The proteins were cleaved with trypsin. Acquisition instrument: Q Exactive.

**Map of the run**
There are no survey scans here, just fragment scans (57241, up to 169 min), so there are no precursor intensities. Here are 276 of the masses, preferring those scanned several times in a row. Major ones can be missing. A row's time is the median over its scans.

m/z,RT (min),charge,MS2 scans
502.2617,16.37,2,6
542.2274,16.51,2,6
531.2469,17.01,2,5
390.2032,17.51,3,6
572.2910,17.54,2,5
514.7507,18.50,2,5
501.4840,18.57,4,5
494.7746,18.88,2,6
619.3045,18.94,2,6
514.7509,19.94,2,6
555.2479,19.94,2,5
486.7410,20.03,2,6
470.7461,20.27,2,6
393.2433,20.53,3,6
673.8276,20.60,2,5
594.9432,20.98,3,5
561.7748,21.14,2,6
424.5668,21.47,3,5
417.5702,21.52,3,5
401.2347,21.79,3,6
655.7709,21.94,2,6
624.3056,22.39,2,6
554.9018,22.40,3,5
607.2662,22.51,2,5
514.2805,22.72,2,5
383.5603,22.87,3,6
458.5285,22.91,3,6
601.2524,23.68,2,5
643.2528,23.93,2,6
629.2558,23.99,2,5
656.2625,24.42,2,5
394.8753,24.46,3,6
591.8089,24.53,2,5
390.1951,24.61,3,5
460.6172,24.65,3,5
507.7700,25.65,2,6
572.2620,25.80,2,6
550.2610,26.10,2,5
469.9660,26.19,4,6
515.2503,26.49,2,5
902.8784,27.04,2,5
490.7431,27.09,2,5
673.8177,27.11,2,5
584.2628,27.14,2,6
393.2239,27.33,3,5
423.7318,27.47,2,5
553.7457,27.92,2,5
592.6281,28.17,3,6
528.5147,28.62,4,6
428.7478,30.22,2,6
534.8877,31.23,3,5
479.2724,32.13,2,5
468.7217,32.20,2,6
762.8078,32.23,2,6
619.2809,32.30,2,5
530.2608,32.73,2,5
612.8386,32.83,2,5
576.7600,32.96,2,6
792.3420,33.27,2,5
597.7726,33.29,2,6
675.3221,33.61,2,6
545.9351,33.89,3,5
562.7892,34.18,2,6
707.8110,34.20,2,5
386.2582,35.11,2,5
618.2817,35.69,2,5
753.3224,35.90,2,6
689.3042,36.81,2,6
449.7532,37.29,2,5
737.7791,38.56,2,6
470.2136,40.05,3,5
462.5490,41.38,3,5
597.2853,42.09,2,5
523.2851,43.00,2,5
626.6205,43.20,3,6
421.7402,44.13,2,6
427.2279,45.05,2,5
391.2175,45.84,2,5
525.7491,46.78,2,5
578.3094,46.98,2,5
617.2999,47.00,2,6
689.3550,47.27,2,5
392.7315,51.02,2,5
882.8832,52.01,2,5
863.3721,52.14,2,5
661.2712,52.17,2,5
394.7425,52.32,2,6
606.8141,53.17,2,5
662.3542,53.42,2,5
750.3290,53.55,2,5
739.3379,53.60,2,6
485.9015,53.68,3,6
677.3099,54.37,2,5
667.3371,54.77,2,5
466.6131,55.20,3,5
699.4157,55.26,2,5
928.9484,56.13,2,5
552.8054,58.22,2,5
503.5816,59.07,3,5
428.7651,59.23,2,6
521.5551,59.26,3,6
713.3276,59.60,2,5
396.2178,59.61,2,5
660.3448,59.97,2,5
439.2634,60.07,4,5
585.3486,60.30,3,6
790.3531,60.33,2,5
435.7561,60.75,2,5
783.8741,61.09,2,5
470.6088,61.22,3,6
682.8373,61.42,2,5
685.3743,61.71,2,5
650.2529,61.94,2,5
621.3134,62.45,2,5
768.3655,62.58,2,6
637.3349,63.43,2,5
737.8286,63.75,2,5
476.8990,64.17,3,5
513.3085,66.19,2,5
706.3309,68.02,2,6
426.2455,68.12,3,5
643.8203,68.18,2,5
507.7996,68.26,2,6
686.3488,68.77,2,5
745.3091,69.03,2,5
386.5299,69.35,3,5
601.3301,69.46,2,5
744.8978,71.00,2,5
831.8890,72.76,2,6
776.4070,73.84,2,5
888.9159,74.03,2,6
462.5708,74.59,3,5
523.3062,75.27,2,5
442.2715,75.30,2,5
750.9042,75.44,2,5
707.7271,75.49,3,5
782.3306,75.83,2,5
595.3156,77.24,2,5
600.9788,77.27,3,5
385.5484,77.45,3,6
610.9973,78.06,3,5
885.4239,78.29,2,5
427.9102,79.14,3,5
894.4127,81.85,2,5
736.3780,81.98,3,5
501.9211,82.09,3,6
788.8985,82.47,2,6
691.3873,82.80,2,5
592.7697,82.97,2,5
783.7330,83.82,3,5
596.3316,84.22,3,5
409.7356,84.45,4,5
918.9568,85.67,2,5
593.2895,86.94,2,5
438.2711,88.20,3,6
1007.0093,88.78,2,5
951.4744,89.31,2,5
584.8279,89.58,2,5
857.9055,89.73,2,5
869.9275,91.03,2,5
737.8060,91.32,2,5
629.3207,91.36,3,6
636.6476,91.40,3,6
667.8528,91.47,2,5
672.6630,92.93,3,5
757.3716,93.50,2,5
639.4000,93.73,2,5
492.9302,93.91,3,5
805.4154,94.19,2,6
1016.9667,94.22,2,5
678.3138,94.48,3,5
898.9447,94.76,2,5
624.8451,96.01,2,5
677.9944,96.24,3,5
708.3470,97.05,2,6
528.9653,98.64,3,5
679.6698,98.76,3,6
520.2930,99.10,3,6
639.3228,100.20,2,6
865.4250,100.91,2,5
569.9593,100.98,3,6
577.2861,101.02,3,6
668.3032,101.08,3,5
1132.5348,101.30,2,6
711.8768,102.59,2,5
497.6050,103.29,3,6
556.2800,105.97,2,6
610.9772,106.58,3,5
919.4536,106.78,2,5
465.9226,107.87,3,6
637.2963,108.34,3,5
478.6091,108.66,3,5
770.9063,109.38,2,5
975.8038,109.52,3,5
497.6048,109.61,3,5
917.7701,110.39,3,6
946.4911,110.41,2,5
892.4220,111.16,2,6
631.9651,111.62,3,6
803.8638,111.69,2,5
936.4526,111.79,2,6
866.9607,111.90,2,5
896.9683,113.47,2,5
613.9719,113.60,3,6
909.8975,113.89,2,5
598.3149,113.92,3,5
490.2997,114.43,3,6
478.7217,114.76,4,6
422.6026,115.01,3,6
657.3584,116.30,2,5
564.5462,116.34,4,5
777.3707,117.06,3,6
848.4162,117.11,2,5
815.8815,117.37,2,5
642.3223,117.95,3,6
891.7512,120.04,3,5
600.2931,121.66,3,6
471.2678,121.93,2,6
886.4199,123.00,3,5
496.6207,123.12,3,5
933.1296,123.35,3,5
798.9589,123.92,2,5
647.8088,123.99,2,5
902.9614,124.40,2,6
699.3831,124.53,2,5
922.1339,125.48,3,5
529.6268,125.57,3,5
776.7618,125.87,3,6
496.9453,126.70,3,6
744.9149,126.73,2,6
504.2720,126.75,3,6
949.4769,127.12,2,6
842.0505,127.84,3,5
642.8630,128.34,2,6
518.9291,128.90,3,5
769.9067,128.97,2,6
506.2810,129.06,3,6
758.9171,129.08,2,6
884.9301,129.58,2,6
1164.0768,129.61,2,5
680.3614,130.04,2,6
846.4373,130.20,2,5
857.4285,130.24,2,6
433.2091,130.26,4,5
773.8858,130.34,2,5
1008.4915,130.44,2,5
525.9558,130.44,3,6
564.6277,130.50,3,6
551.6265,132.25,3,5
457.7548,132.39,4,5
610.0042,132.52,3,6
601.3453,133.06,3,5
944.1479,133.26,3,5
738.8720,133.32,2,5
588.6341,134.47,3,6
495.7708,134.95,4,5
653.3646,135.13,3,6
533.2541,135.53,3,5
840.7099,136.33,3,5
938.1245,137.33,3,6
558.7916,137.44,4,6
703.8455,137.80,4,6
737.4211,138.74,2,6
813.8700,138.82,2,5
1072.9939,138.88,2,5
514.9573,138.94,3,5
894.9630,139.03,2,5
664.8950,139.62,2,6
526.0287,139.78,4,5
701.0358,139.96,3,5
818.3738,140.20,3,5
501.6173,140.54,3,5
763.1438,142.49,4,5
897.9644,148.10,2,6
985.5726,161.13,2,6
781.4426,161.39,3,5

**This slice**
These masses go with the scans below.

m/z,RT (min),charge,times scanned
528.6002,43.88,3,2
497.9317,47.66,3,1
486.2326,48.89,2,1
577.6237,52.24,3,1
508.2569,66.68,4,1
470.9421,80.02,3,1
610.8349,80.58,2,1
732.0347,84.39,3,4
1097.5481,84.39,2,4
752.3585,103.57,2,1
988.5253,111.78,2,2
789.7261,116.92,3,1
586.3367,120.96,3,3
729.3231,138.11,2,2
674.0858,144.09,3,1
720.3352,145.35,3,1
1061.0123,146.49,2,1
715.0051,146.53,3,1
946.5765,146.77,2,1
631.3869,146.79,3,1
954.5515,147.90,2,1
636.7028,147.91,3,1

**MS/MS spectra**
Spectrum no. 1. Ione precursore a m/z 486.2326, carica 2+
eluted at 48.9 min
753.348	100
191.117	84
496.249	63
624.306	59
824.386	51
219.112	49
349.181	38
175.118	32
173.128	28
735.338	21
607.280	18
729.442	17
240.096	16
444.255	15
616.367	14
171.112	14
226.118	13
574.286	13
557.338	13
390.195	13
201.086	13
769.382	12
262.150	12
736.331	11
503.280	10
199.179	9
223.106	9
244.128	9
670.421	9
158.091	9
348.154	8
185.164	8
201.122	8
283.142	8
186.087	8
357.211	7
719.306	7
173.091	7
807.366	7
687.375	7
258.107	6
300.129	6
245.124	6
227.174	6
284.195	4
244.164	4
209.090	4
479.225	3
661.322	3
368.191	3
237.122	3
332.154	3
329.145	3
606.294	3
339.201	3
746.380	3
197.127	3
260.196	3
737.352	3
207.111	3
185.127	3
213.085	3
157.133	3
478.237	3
Ions assigned: 158.091 = y1-NH3 | 173.091 = AE-CO internal | 175.118 = y1 | 191.117 = a2 | 201.086 = AE internal | 219.112 = b2 | 240.096 = EQ-H2O internal | 245.124 = y2-NH3 | 258.107 = EQ internal | 262.150 = y2 | 329.145 = AEQ internal | 332.154 = y3-NH3 | 348.154 = b3 | 349.181 = y3 | 478.237 = y4-H2O | 479.225 = y4-NH3 | 496.249 = y4 | 606.294 = y5-H2O | 607.280 = y5-NH3 | 624.306 = y5 | 735.338 = y6-H2O | 753.348 = y6 | 807.366 = y7-NH3 | 824.386 = y7
Peptide matches:
- FAEQFSSR 99%

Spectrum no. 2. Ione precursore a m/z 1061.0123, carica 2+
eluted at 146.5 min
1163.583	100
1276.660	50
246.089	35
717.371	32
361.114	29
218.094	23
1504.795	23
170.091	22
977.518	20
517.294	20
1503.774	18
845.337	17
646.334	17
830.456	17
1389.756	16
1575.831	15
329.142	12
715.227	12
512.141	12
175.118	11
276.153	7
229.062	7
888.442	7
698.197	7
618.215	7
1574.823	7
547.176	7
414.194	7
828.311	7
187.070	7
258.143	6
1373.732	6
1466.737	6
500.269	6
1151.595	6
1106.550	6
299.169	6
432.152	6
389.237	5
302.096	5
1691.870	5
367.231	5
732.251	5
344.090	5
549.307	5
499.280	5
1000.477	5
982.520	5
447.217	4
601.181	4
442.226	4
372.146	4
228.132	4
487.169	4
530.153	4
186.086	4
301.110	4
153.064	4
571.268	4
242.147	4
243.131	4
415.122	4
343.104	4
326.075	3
Ions assigned: 186.086 = AN internal | 187.070 = DA internal | 218.094 = a2 | 228.132 = NL internal | 229.062 = b2-NH3 | 242.147 = QL internal | 243.131 = LE internal | 246.089 = b2 | 258.143 = y2-H2O | 276.153 = y2 | 299.169 = ANL internal | 301.110 = DAN internal | 302.096 = DAD internal | 329.142 = AEQ internal | 343.104 = b3-H2O | 344.090 = b3-NH3 | 361.114 = b3 | 372.146 = ADAN internal | 389.237 = y3 | 414.194 = DANL internal | 415.122 = b4-NH3 | 432.152 = b4 | 442.226 = IAEQ internal | 447.217 = IGEF internal | 499.280 = y4-H2O | 500.269 = y4-NH3 | 517.294 = y4 | 530.153 = b5-NH3 | 547.176 = b5 | 601.181 = b6-NH3 | 618.215 = b6 | 646.334 = y5 | 715.227 = b7-NH3 | 717.371 = y6 | 732.251 = b7 | 828.311 = b8-NH3 | 830.456 = y7 | 845.337 = b8 | 977.518 = y8 | 1106.550 = y9 | 1163.583 = y10 | 1276.660 = y11 | 1389.756 = y12 | 1503.774 = y13 | 1574.823 = y14
Peptide matches:
- NMDADANLIGEFIAEQLEK 99%

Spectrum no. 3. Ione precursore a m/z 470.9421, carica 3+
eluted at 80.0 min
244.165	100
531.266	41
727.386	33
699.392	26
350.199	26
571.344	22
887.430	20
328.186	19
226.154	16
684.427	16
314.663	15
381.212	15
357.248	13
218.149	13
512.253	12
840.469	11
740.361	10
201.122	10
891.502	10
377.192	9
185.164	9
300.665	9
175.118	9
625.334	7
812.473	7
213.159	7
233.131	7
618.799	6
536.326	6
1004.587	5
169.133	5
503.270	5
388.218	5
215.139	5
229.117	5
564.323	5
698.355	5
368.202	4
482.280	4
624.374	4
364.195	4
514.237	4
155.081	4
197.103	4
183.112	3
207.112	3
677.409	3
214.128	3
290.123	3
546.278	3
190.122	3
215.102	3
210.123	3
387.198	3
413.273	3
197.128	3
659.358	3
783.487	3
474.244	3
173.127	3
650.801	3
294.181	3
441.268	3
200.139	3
Ions assigned: 155.081 = PG internal | 169.133 = PV-CO internal | 185.164 = VL-CO internal | 197.128 = PV internal | 201.122 = DI-CO internal | 213.159 = VL internal | 214.128 = GR internal | 215.102 = VD internal | 226.154 = y2-H2O | 229.117 = DI internal | 244.165 = y2 | 314.663 = b6++ | 328.186 = LVD internal | 357.248 = y3 | 364.195 = b7++ | 368.202 = GRPG internal | 377.192 = b3 | 441.268 = LVDI internal | 474.244 = b4 | 503.270 = a5 | 514.237 = b5-NH3 | 531.266 = b5 | 571.344 = y5 | 624.374 = y12++ | 684.427 = y6 | 699.392 = a7 | 727.386 = b7 | 783.487 = y7 | 812.473 = a8 | 840.469 = b8
Peptide matches:
- YGRPGPVLVDIPK 99%

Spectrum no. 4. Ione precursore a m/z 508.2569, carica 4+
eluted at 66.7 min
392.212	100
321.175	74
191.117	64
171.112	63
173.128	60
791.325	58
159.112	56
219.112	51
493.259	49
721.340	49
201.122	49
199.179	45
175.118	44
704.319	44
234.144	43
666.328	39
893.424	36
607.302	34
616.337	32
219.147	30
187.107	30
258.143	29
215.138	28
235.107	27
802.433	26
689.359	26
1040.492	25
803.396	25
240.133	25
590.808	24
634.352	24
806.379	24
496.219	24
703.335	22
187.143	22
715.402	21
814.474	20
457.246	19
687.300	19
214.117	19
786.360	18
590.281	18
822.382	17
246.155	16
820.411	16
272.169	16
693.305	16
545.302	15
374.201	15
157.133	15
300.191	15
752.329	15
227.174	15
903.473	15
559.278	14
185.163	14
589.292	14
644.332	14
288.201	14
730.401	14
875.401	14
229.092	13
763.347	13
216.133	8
Ions assigned: 159.112 = a2 | 187.107 = b2 | 216.133 = y2-H2O | 234.144 = y2 | 240.133 = SVA-H2O internal | 258.143 = SVA internal | 300.191 = b3 | 321.175 = y3 | 374.201 = y4-H2O | 392.212 = y4 | 493.259 = y5 | 589.292 = y6-H2O | 590.281 = y6-NH3 | 607.302 = y6 | 703.335 = y7-H2O | 704.319 = y7-NH3 | 721.340 = y7 | 806.379 = b7 | 820.411 = y8 | 875.401 = b8-H2O | 893.424 = b8
Peptide matches:
- VSIM[Oxidation]KAC[Carbamidomethyl]SVAFVNNTASSK 99%

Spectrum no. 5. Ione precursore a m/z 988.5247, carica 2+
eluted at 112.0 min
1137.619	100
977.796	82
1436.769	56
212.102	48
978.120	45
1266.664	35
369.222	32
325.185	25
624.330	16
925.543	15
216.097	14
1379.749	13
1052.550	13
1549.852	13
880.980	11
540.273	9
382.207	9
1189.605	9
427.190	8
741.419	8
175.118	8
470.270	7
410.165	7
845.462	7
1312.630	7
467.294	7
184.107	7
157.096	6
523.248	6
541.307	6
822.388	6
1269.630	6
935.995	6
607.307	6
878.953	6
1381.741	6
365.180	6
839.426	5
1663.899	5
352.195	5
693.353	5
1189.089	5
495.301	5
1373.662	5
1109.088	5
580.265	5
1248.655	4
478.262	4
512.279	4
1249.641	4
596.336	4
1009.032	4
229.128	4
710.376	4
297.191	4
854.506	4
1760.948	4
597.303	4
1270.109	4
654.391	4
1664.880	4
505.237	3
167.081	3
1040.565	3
Ions assigned: 175.118 = y1 | 184.107 = NP-CO internal | 212.102 = NP internal | 216.097 = b2 | 325.185 = PNL internal | 352.195 = y3-NH3 | 369.222 = y3 | 382.207 = PNLG internal | 410.165 = b4-NH3 | 427.190 = b4 | 470.270 = y4 | 512.279 = y10-NH3++ | 523.248 = b5-NH3 | 540.273 = b5 | 541.307 = y5 | 580.265 = b6-NH3 | 597.303 = b6 | 624.330 = PNLGLE internal | 654.391 = y6 | 693.353 = b7-NH3 | 710.376 = b7 | 741.419 = y7 | 822.388 = b8-NH3 | 839.426 = b8 | 854.506 = y8 | 880.980 = y17++ | 925.543 = y9 | 1040.565 = y10 | 1137.619 = y11 | 1248.655 = y12-H2O | 1249.641 = y12-NH3 | 1266.664 = y12 | 1379.749 = y13 | 1436.769 = y14 | 1549.852 = y15 | 1663.899 = y16 | 1760.948 = y17
Peptide matches:
- TNPNLGLEPDALSLATPPR 99%

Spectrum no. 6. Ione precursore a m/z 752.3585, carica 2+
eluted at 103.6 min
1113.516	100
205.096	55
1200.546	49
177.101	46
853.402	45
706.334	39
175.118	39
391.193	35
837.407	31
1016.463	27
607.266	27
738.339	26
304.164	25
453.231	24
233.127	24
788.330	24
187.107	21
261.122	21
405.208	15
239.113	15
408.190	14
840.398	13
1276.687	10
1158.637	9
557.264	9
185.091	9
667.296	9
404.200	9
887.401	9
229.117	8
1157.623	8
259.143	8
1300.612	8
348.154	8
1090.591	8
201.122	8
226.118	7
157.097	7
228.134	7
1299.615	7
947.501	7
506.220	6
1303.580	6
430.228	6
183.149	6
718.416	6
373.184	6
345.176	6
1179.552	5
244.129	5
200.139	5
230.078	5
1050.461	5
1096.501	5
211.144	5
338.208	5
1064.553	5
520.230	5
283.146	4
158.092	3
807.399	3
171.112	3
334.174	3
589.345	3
Ions assigned: 157.097 = SP-CO internal | 158.092 = y1-NH3 | 175.118 = y1 | 177.101 = a2 | 185.091 = SP internal | 187.107 = VS internal | 201.122 = VT internal | 205.096 = b2 | 233.127 = PY-CO internal | 261.122 = PY internal | 304.164 = b3 | 334.174 = FVS internal | 348.154 = SPY internal | 373.184 = b4-H2O | 391.193 = b4 | 408.190 = PYF internal | 506.220 = y4 | 557.264 = y9++ | 607.266 = y5 | 706.334 = y6 | 853.402 = y7 | 1016.463 = y8 | 1113.516 = b10 | 1200.546 = y10 | 1299.615 = y11 | 1300.612 = y11 13C
Peptide matches:
- GFVSPYFVTDTDR 99%

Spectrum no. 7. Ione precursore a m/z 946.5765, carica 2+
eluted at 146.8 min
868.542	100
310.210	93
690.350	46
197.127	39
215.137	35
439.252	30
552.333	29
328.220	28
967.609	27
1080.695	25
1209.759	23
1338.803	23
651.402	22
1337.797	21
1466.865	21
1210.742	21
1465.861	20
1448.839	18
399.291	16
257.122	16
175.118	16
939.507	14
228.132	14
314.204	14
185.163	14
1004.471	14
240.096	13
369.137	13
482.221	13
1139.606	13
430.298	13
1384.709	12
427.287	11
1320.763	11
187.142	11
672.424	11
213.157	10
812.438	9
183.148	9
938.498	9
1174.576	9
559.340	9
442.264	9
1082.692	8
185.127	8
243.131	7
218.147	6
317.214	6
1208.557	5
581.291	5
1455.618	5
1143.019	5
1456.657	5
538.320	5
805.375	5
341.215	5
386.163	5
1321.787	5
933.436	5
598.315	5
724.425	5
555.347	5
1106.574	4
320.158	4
Ions assigned: 185.163 = LV-CO internal | 187.142 = a2 | 197.127 = b2-H2O | 213.157 = LV internal | 215.137 = b2 | 218.147 = y2 | 228.132 = VQ internal | 243.131 = EL internal | 257.122 = QQ internal | 310.210 = b3-H2O | 314.204 = TLV internal | 317.214 = y3 | 328.220 = b3 | 341.215 = LVQ internal | 386.163 = QQE internal | 399.291 = a4 | 427.287 = b4 | 430.298 = y4 | 439.252 = ELVP internal | 442.264 = TLVQ internal | 538.320 = b5-NH3 | 552.333 = PVLEL internal | 555.347 = b5 | 559.340 = y5 | 651.402 = PVLELV internal | 672.424 = y6 | 724.425 = y13-H2O++ | 812.438 = b7 | 868.542 = y8 | 967.609 = y9 | 1080.695 = y10 | 1320.763 = y12-NH3 | 1337.797 = y12 | 1338.803 = y12 13C | 1448.839 = y13-NH3 | 1465.861 = y13 | 1466.865 = y13 13C
Peptide matches:
- ITLVQQELVPVLELVAK 99%

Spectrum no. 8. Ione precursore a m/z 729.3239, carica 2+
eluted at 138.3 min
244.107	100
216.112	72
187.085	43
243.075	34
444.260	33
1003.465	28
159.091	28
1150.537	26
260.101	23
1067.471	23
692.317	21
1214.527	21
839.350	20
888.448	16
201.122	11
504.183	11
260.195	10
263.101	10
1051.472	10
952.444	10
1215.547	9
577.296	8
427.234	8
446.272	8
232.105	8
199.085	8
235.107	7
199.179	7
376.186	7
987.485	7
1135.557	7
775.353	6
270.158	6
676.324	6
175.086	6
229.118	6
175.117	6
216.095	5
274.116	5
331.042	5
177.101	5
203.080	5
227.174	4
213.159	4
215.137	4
Ions assigned: 159.091 = imm. W | 201.122 = DL-CO internal | 216.112 = a2 | 229.118 = DL internal | 235.107 = FD-CO internal | 244.107 = b2 | 260.195 = y2 | 263.101 = FD internal | 376.186 = FDL internal | 444.260 = y3-H2O | 577.296 = y4 | 692.317 = y5 | 775.353 = y6-CH4SO | 839.350 = y6 | 952.444 = y7 | 1003.465 = y8-CH4SO | 1067.471 = y8 | 1150.537 = y9-CH4SO | 1214.527 = y9
Peptide matches:
- GWFDLM[Oxidation]DDW[Oxidation]LK 55%

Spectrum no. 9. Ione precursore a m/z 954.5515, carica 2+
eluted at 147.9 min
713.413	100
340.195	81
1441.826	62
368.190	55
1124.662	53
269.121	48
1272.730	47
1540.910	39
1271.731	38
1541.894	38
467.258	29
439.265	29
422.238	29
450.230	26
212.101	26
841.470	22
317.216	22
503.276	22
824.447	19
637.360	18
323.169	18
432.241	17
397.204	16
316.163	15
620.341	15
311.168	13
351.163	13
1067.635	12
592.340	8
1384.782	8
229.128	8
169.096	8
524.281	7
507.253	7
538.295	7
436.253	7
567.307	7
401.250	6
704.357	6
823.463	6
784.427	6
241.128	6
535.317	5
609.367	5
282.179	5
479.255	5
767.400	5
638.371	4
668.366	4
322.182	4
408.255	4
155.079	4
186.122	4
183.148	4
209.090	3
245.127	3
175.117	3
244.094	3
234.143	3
Ions assigned: 155.079 = b2 | 212.101 = PN internal | 241.128 = a3 | 269.121 = b3 | 282.179 = PLA internal | 311.168 = PNV internal | 317.216 = y3 | 340.195 = a4 | 351.163 = b4-NH3 | 368.190 = b4 | 397.204 = PLAD internal | 432.241 = y4 | 439.265 = a5 | 450.230 = b5-NH3 | 467.258 = b5 | 503.276 = y5 | 507.253 = b6-NH3 | 524.281 = b6 | 567.307 = PLADGL internal | 609.367 = a7 | 620.341 = b7-NH3 | 637.360 = b7 | 713.413 = y7 | 767.400 = b8-NH3 | 784.427 = b8 | 823.463 = y8-H2O | 824.447 = y8-NH3 | 841.470 = y8 | 1067.635 = b11 | 1124.662 = y11 | 1271.731 = y12 | 1272.730 = y12 13C | 1384.782 = y13 | 1441.826 = y14 | 1540.910 = y15
Peptide matches:
- GPNVVGLFGLLQPLADGLK 99%

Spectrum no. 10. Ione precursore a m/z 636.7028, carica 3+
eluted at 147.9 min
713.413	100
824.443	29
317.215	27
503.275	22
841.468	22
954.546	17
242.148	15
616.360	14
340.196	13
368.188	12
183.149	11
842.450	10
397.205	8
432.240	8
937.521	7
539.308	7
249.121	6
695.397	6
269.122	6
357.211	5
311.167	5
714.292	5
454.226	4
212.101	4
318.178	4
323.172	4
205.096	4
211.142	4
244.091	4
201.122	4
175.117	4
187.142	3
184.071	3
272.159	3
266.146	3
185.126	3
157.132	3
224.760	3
The same neutral mass as scan 9, in a different charge state and at about the same time. Recurring here: that scan's b3, b4, y3, y4, y5, y7 and y8.
Ions assigned: 157.132 = LA-CO internal | 183.149 = PL-CO internal | 185.126 = LA internal | 205.096 = FG internal | 211.142 = PL internal | 212.101 = PN internal | 242.148 = LQ internal | 244.091 = ADG internal | 269.122 = b3 | 311.167 = PNV internal | 317.215 = y3 | 318.178 = GLF internal | 340.196 = a4 | 357.211 = y7++ | 368.188 = b4 | 397.205 = PLAD internal | 432.240 = y4 | 454.226 = PLADG internal | 503.275 = y5 | 616.360 = y6 | 695.397 = y7-H2O | 713.413 = y7 | 824.443 = y8-NH3 | 841.468 = y8 | 954.546 = b10
Peptide matches:
- GPNVVGLFGLLQPLADGLK 99%

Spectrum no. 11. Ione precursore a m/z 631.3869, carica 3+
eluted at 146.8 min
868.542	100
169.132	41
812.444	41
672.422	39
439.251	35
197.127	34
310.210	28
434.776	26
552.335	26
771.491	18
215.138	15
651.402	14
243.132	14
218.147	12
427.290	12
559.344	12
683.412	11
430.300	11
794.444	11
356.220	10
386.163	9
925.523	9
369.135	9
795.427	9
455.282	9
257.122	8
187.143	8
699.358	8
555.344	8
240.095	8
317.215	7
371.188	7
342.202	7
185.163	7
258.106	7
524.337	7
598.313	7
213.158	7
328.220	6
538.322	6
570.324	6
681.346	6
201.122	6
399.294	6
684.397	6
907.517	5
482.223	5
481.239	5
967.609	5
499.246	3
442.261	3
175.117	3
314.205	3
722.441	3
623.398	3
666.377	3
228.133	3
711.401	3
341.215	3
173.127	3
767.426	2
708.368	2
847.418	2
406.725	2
The same neutral mass as scan 7, at another charge and at about the same time. The peaks in common include that scan's b7, y2, y3, y4, y5, y6, y8 and y9.
Ions assigned: 185.163 = LV-CO internal | 187.143 = a2 | 197.127 = b2-H2O | 201.122 = y2-NH3 | 213.158 = LV internal | 215.138 = b2 | 218.147 = y2 | 228.133 = VQ internal | 240.095 = QE-H2O internal | 243.132 = EL internal | 257.122 = QQ internal | 258.106 = QE internal | 310.210 = b3-H2O | 314.205 = TLV internal | 317.215 = y3 | 328.220 = b3 | 341.215 = LVQ internal | 342.202 = ELV internal | 371.188 = QEL internal | 386.163 = QQE internal | 399.294 = a4 | 427.290 = b4 | 430.300 = y4 | 434.776 = y8++ | 439.251 = ELVP internal | 442.261 = TLVQ internal | 455.282 = VLEL internal | 499.246 = QQEL internal | 538.322 = b5-NH3 | 552.335 = PVLEL internal | 555.344 = b5 | 559.344 = y5 | 651.402 = PVLELV internal | 666.377 = b6-NH3 | 672.422 = y6 | 683.412 = b6 | 771.491 = y7 | 794.444 = b7-H2O | 795.427 = b7-NH3 | 812.444 = b7 | 868.542 = y8 | 907.517 = b8-H2O | 925.523 = b8 | 967.609 = y9
Peptide matches:
- ITLVQQELVPVLELVAK 99%

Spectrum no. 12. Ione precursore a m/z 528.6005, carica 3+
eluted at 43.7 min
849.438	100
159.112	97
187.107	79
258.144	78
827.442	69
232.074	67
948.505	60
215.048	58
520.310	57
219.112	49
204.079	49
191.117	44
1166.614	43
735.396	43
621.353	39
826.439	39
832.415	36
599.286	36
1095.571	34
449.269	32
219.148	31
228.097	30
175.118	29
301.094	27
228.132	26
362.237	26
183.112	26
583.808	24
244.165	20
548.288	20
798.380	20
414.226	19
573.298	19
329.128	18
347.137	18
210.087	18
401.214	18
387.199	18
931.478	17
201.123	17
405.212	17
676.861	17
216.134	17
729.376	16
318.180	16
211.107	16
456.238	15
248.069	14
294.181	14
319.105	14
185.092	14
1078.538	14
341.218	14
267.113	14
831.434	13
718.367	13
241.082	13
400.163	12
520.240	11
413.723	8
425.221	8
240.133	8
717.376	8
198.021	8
Ions assigned: 159.112 = SV-CO internal | 187.107 = SV internal | 191.117 = AF-CO internal | 204.079 = a2 | 216.134 = y4-H2O++ | 219.112 = AF internal | 232.074 = b2 | 240.133 = SVA-H2O internal | 248.069 = C[Carbamidomethyl]S internal | 258.144 = SVA internal | 301.094 = b3-H2O | 318.180 = VAF internal | 319.105 = b3 | 329.128 = C[Carbamidomethyl]SV-H2O internal | 347.137 = C[Carbamidomethyl]SV internal | 362.237 = y3 | 400.163 = b4-H2O | 405.212 = SVAF internal | 425.221 = y8++ | 449.269 = y4 | 520.310 = y5 | 548.288 = y10++ | 583.808 = y11++ | 621.353 = y6 | 676.861 = y13++ | 718.367 = y7-NH3 | 735.396 = y7 | 831.434 = y8-H2O | 832.415 = y8-NH3 | 849.438 = y8 | 931.478 = y9-NH3 | 948.505 = y9 | 1078.538 = y10-NH3 | 1095.571 = y10 | 1166.614 = y11
Peptide matches:
- AC[Carbamidomethyl]SVAFVNNTASSKK 99%

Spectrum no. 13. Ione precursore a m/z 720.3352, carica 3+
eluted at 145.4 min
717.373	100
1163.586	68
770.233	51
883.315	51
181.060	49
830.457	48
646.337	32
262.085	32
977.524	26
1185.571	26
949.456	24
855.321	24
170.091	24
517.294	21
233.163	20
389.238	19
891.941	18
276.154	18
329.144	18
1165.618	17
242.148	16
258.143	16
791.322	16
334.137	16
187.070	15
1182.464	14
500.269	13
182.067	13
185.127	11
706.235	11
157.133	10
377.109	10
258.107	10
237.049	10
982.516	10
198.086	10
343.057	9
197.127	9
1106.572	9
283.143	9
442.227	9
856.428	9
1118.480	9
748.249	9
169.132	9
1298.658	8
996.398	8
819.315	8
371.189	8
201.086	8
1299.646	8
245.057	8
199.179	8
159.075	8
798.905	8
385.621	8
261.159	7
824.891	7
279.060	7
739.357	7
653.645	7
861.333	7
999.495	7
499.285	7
Ions assigned: nothing assigned
Peptide matches: no reliable match

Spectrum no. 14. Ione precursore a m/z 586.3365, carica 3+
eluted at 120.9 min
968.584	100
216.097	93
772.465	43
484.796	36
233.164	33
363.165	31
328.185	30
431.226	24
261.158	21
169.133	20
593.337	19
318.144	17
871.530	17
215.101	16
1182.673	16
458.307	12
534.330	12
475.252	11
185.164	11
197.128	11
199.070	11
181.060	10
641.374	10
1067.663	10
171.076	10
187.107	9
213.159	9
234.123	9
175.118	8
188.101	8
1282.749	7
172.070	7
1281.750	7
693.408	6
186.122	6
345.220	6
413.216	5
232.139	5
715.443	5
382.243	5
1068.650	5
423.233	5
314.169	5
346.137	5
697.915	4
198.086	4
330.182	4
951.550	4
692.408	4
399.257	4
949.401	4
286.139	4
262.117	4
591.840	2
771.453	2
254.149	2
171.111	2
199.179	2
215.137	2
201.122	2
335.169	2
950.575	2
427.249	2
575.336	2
Ions assigned: 169.133 = VP-CO internal | 171.111 = LG internal | 175.118 = y1 | 185.164 = IV-CO internal | 186.122 = GK internal | 187.107 = VD-CO internal | 188.101 = a2 | 197.128 = VP internal | 198.086 = b2-H2O | 199.070 = b2-NH3 | 213.159 = IV internal | 215.101 = VD internal | 216.097 = b2 | 232.139 = y2 | 233.164 = FI-CO internal | 234.123 = NF-CO internal | 254.149 = PVG internal | 261.158 = FI internal | 262.117 = NF internal | 314.169 = VDV internal | 328.185 = IVD internal | 335.169 = a3 | 345.220 = y3 | 346.137 = b3-NH3 | 363.165 = b3 | 382.243 = PVGK internal | 458.307 = y4 | 475.252 = FIVD internal | 484.796 = y9++ | 534.330 = y10++ | 591.840 = y11++ | 641.374 = y12++ | 697.915 = y13++ | 715.443 = y6 | 771.453 = y14++ | 772.465 = y7 | 871.530 = y8 | 950.575 = y9-H2O | 951.550 = y9-NH3 | 968.584 = y9 | 1067.663 = y10 | 1182.673 = y11 | 1281.750 = y12 | 1282.749 = y12 13C
Peptide matches:
- TNFIVDVPVGKELLGR 99%

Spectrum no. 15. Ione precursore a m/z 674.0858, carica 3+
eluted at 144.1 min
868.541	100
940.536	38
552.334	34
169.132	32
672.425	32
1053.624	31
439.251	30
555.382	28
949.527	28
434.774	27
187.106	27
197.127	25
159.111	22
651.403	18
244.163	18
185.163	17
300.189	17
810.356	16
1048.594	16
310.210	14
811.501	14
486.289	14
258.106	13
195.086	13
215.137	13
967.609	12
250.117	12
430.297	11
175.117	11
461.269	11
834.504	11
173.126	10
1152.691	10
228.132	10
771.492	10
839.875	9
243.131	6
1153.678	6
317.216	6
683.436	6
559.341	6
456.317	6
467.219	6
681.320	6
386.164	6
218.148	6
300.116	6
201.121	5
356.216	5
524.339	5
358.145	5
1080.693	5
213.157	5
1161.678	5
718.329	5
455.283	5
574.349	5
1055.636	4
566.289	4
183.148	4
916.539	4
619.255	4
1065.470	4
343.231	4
Compared with scan 11, the neutral mass is about 128.10 Da heavier. Recurring here: scan 11's y3, y4, y5, y6, y7, y8, y8++ and y9. Moved by the same mass: scan 11's b2 to 343.231 (b3 here), b3 to 456.317 (b4 here), b4 to 555.382 (b5 here), b5 to 683.436 (b6 here), b6 to 811.501 (b7 here).
Ions assigned: 159.111 = y3++ | 169.132 = VP-CO internal | 185.163 = LV-CO internal | 197.127 = VP internal | 201.121 = y2-NH3 | 213.157 = LV internal | 215.137 = IT internal | 218.148 = y2 | 228.132 = VQ internal | 243.131 = EL internal | 258.106 = QE internal | 300.189 = y3-NH3 | 310.210 = LVP internal | 317.216 = y3 | 343.231 = b3 | 356.216 = LEL internal | 386.164 = QQE internal | 430.297 = y4 | 434.774 = y8++ | 439.251 = ELVP internal | 455.283 = VLEL internal | 456.317 = b4 | 552.334 = PVLEL internal | 555.382 = b5 | 559.341 = y5 | 651.403 = PVLELV internal | 672.425 = y6 | 683.436 = b6 | 771.492 = y7 | 811.501 = b7 | 868.541 = y8 | 940.536 = b8 | 967.609 = y9 | 1053.624 = b9 | 1080.693 = y10 | 1152.691 = b10
Peptide matches:
- KITLVQQELVPVLELVAK 99%

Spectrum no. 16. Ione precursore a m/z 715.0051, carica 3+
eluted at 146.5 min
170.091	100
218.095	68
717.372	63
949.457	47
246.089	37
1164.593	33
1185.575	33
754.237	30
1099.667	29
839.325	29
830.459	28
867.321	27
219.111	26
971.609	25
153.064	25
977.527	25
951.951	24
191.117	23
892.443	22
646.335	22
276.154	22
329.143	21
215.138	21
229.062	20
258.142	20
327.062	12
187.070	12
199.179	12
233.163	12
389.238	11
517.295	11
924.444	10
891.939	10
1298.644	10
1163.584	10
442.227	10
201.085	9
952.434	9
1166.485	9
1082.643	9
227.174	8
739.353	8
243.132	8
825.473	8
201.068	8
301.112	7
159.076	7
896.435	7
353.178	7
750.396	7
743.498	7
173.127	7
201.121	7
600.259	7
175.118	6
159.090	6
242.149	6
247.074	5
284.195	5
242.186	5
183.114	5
Relative to scan 2, this peptide measures about 21.98 Da heavier. Recurring here: scan 2's y2, y3, y4, y5, y6, y7, y8 and y10. Moved by the same mass: that scan's b7 to 754.237, b8 to 867.321.
Ions assigned: 159.076 = DA-CO internal | 187.070 = DA internal | 199.179 = LI-CO internal | 201.085 = AE internal | 215.138 = LE-CO internal | 218.095 = a2 | 227.174 = LI internal | 229.062 = b2-NH3 | 242.149 = QL internal | 243.132 = LE internal | 246.089 = b2 | 247.074 = MD internal | 258.142 = y2-H2O | 276.154 = y2 | 284.195 = LIG internal | 329.143 = AEQ internal | 389.238 = y3 | 442.227 = IAEQ internal | 517.295 = y4 | 646.335 = y5 | 717.372 = y6 | 754.237 = b7 | 830.459 = y7 | 839.325 = a8 | 867.321 = b8 | 891.939 = y16++ | 949.457 = y17++ | 977.527 = y8 | 1163.584 = y10
Peptide matches:
- NMDADANLIGEFIAEQLEK and a sodium ion in place of a proton (+21.982 Da), position not fixed by the fragments 90%

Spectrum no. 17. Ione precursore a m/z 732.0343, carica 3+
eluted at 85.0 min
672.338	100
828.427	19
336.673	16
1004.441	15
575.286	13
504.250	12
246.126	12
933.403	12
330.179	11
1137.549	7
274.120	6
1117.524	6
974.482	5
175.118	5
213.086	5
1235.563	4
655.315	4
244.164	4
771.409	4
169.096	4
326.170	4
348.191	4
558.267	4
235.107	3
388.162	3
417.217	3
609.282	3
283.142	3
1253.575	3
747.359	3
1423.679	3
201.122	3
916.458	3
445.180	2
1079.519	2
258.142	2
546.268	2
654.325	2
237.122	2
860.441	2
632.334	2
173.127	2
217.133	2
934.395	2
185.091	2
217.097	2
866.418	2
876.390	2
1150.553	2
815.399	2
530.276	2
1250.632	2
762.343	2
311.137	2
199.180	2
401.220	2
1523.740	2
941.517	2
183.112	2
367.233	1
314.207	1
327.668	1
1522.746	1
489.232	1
Ions assigned: 169.096 = PA internal | 173.127 = SL-CO internal | 175.118 = y1 | 183.112 = SL-H2O internal | 201.122 = SL internal | 246.126 = a2 | 258.142 = KE internal | 274.120 = b2 | 327.668 = y7-H2O++ | 336.673 = y7++ | 367.233 = LGVP internal | 388.162 = b3 | 417.217 = y4 | 445.180 = b4 | 504.250 = y5 | 530.276 = a5 | 558.267 = b5 | 575.286 = y6 | 654.325 = y7-H2O | 655.315 = y7-NH3 | 672.338 = y7 | 771.409 = y8 | 815.399 = b7 | 828.427 = y9 | 916.458 = b8 | 941.517 = y10 | 1079.519 = b9 | 1235.563 = b11-H2O | 1253.575 = b11 | 1423.679 = b13 | 1522.746 = b14 | 1523.740 = b14 13C
Peptide matches:
- C[Carbamidomethyl]LNGLKETYSSLGVPASGNAR 99%

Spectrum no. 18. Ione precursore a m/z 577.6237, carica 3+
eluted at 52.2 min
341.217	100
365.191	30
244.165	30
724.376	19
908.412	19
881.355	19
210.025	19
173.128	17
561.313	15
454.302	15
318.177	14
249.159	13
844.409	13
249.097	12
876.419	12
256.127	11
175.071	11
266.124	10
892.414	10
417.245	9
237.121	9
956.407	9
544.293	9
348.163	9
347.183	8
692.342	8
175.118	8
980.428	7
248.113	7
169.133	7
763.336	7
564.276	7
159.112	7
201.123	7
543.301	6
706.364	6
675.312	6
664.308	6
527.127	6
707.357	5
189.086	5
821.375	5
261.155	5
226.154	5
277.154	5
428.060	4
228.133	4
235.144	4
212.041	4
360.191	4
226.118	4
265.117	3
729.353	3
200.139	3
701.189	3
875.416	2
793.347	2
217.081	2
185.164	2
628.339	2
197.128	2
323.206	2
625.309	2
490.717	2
Ions assigned: 248.113 = b2-H2O | 249.097 = b2-NH3 | 261.155 = y2 | 266.124 = b2 | 318.177 = y3 | 347.183 = b3-H2O | 348.163 = b3-NH3 | 360.191 = PVY internal | 365.191 = b3 | 417.245 = y4 | 543.301 = b5-H2O | 561.313 = b5 | 564.276 = y5 | 628.339 = y6-CH4SO | 675.312 = y6-NH3 | 692.342 = y6 | 706.364 = b6-H2O | 724.376 = b6 | 821.375 = y7 | 844.409 = y8-CH4SO | 908.412 = y8
Peptide matches:
- QHVPVYVSEQM[Oxidation]VGNK 99%

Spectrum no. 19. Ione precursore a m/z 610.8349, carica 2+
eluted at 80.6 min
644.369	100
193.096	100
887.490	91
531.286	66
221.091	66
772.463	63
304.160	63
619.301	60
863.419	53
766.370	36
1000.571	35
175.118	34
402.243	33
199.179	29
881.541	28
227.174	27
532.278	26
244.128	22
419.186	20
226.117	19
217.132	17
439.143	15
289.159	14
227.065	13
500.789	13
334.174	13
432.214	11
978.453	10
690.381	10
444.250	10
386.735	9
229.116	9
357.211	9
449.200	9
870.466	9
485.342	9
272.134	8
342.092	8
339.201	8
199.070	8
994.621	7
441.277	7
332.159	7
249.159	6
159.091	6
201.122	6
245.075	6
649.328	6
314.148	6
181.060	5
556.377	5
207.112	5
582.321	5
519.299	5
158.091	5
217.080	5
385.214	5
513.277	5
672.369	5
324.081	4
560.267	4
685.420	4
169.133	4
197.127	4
Ions assigned: nothing assigned
Peptide matches: not identified

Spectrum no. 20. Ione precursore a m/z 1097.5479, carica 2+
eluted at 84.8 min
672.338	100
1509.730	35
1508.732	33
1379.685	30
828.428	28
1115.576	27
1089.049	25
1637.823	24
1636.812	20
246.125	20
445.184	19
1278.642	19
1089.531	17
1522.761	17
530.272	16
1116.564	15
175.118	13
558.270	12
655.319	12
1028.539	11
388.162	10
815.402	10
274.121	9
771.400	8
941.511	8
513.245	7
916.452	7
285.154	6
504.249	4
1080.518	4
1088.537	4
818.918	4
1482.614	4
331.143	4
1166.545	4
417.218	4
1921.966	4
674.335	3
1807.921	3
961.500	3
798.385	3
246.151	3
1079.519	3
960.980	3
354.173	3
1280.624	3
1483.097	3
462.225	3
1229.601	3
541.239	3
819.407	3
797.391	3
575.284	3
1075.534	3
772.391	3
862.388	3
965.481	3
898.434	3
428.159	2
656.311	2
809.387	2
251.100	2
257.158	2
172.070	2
Same neutral mass as scan 17, at another charge and at about the same time. The peaks in common include scan 17's y1, y4, y5, y6, y7, y8, y9 and y10.
Ions assigned: 172.070 = NG internal | 175.118 = y1 | 246.125 = a2 | 246.151 = y2 | 251.100 = YS internal | 274.121 = b2 | 285.154 = LNG internal | 388.162 = b3 | 417.218 = y4 | 428.159 = b4-NH3 | 445.184 = b4 | 504.249 = y5 | 530.272 = a5 | 541.239 = b5-NH3 | 558.270 = b5 | 575.284 = y6 | 655.319 = y7-NH3 | 672.338 = y7 | 771.400 = y8 | 797.391 = b7-H2O | 798.385 = b7-NH3 | 815.402 = b7 | 818.918 = y16++ | 828.428 = y9 | 898.434 = b8-H2O | 916.452 = b8 | 941.511 = y10 | 960.980 = y19++ | 1028.539 = y11 | 1079.519 = b9 | 1080.518 = b9 13C | 1088.537 = p-H2O++ | 1089.049 = p-NH3++ | 1115.576 = y12 | 1166.545 = b10 | 1278.642 = y13 | 1379.685 = y14 | 1508.732 = y15 | 1509.730 = y15 13C | 1522.761 = b14 | 1636.812 = y16 | 1637.823 = y16 13C
Peptide matches:
- C[Carbamidomethyl]LNGLKETYSSLGVPASGNAR 99%

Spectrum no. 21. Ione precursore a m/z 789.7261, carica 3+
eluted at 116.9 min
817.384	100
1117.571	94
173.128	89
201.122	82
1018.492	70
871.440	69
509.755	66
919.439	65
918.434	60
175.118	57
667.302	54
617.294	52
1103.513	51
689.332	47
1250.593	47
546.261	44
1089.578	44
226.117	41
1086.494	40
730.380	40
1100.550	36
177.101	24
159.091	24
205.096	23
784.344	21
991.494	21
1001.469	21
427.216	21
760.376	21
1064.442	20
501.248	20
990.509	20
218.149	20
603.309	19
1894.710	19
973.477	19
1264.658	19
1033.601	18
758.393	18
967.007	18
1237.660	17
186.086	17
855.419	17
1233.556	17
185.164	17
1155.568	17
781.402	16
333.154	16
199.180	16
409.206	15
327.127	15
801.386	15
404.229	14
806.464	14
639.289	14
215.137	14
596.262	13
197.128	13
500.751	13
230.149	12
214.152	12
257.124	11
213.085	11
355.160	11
Ions assigned: 159.091 = imm. W | 177.101 = FG-CO internal | 186.086 = GQ internal | 201.122 = y2-NH3 | 205.096 = FG internal | 213.085 = PD internal | 214.152 = a2 | 218.149 = y2 | 327.127 = PDN internal | 333.154 = FGQ internal | 404.229 = y3 | 409.206 = y8++ | 427.216 = b7-H2O++ | 500.751 = b8-H2O++ | 501.248 = y4-NH3 | 509.755 = b8++ | 617.294 = y12-NH3++ | 689.332 = y6 | 760.376 = y7 | 817.384 = y8 | 871.440 = b7 | 918.434 = y9 | 919.439 = y9 13C | 973.477 = b18-H2O++ | 990.509 = a8 | 1001.469 = b8-NH3 | 1018.492 = b8 | 1086.494 = y11-NH3 | 1089.578 = a9 | 1100.550 = b9-NH3 | 1103.513 = y11 | 1117.571 = b9 | 1233.556 = y12-NH3 | 1250.593 = y12 | 1264.658 = b10
Peptide matches:
- QLFRPDNFVFGQTGAGNNWAK 50%
- QIFRPDNFVFGQTGAGNNWAK 50%
Leucine and isoleucine cannot be told apart here.

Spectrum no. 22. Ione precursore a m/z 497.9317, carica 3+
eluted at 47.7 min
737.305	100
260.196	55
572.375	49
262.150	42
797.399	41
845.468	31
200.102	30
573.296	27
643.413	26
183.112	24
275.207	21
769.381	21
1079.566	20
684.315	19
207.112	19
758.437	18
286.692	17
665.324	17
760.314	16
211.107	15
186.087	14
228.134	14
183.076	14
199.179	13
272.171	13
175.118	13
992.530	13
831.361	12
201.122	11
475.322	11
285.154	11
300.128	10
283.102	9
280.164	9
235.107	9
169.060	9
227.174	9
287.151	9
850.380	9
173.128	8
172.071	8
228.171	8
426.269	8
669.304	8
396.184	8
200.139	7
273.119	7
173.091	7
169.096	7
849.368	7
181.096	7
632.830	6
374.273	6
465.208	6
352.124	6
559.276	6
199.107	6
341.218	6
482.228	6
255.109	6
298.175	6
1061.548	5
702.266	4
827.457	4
Ions assigned: 200.139 = a2 | 211.107 = b2-NH3 | 228.134 = b2 | 255.109 = GQS-H2O internal | 273.119 = GQS internal | 275.207 = y2 | 280.164 = PTV-H2O internal | 285.154 = b3 | 286.692 = y5++ | 298.175 = PTV internal | 300.128 = NGQ internal | 374.273 = y3 | 396.184 = b4-NH3 | 426.269 = PTVK internal | 475.322 = y4 | 482.228 = b5-H2O | 572.375 = y5 | 632.830 = y12++ | 643.413 = y6 | 758.437 = y7 | 827.457 = y8-H2O | 831.361 = b8-H2O | 845.468 = y8 | 849.368 = b8 | 992.530 = y9 | 1061.548 = y10-H2O | 1079.566 = y10
Peptide matches:
- LNGQSFSDAPTVKK 99%

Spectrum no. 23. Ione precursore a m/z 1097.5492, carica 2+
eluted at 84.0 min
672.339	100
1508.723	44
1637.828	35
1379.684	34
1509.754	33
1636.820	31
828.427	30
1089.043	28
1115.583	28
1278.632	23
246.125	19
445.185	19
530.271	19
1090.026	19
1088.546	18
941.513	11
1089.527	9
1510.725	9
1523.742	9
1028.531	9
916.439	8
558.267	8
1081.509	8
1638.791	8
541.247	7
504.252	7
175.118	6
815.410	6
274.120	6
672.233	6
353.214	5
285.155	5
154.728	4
Same precursor as scan 20. The peaks in common include scan 20's y9, y10, y11, y12, y13, y14, y15 and y16.
Ions assigned: 175.118 = y1 | 246.125 = a2 | 274.120 = b2 | 285.155 = LNG internal | 445.185 = b4 | 504.252 = y5 | 530.271 = a5 | 541.247 = b5-NH3 | 558.267 = b5 | 672.339 = y7 | 815.410 = b7 | 828.427 = y9 | 916.439 = b8 | 941.513 = y10 | 1028.531 = y11 | 1088.546 = p-H2O++ | 1089.043 = p-NH3++ | 1115.583 = y12 | 1278.632 = y13 | 1379.684 = y14 | 1508.723 = y15 | 1636.820 = y16 | 1637.828 = y16 13C
Peptide matches:
- C[Carbamidomethyl]LNGLKETYSSLGVPASGNAR 99%

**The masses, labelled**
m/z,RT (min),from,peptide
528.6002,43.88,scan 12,AC[Carbamidomethyl]SVAFVNNTASSKK
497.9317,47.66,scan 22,LNGQSFSDAPTVKK
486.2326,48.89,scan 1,FAEQFSSR
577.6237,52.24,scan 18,QHVPVYVSEQM[Oxidation]VGNK
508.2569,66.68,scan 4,VSIM[Oxidation]KAC[Carbamidomethyl]SVAFVNNTASSK
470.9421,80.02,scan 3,YGRPGPVLVDIPK
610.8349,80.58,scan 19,unlabelled
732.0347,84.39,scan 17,C[Carbamidomethyl]LNGLKETYSSLGVPASGNAR
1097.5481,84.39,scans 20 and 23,C[Carbamidomethyl]LNGLKETYSSLGVPASGNAR
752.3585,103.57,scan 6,GFVSPYFVTDTDR
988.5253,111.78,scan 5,TNPNLGLEPDALSLATPPR
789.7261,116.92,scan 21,QLFRPDNFVFGQTGAGNNWAK (I or L uncertain)
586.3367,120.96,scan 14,TNFIVDVPVGKELLGR
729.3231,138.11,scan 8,GWFDLM[Oxidation]DDW[Oxidation]LK (uncertain)
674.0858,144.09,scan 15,KITLVQQELVPVLELVAK
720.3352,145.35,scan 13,unlabelled
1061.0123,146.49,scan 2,NMDADANLIGEFIAEQLEK
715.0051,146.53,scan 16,"NMDADANLIGEFIAEQLEK plus a sodium ion in place of a proton (+21.982 Da), site not determined"
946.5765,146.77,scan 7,ITLVQQELVPVLELVAK
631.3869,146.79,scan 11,ITLVQQELVPVLELVAK
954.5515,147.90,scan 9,GPNVVGLFGLLQPLADGLK
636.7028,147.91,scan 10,GPNVVGLFGLLQPLADGLK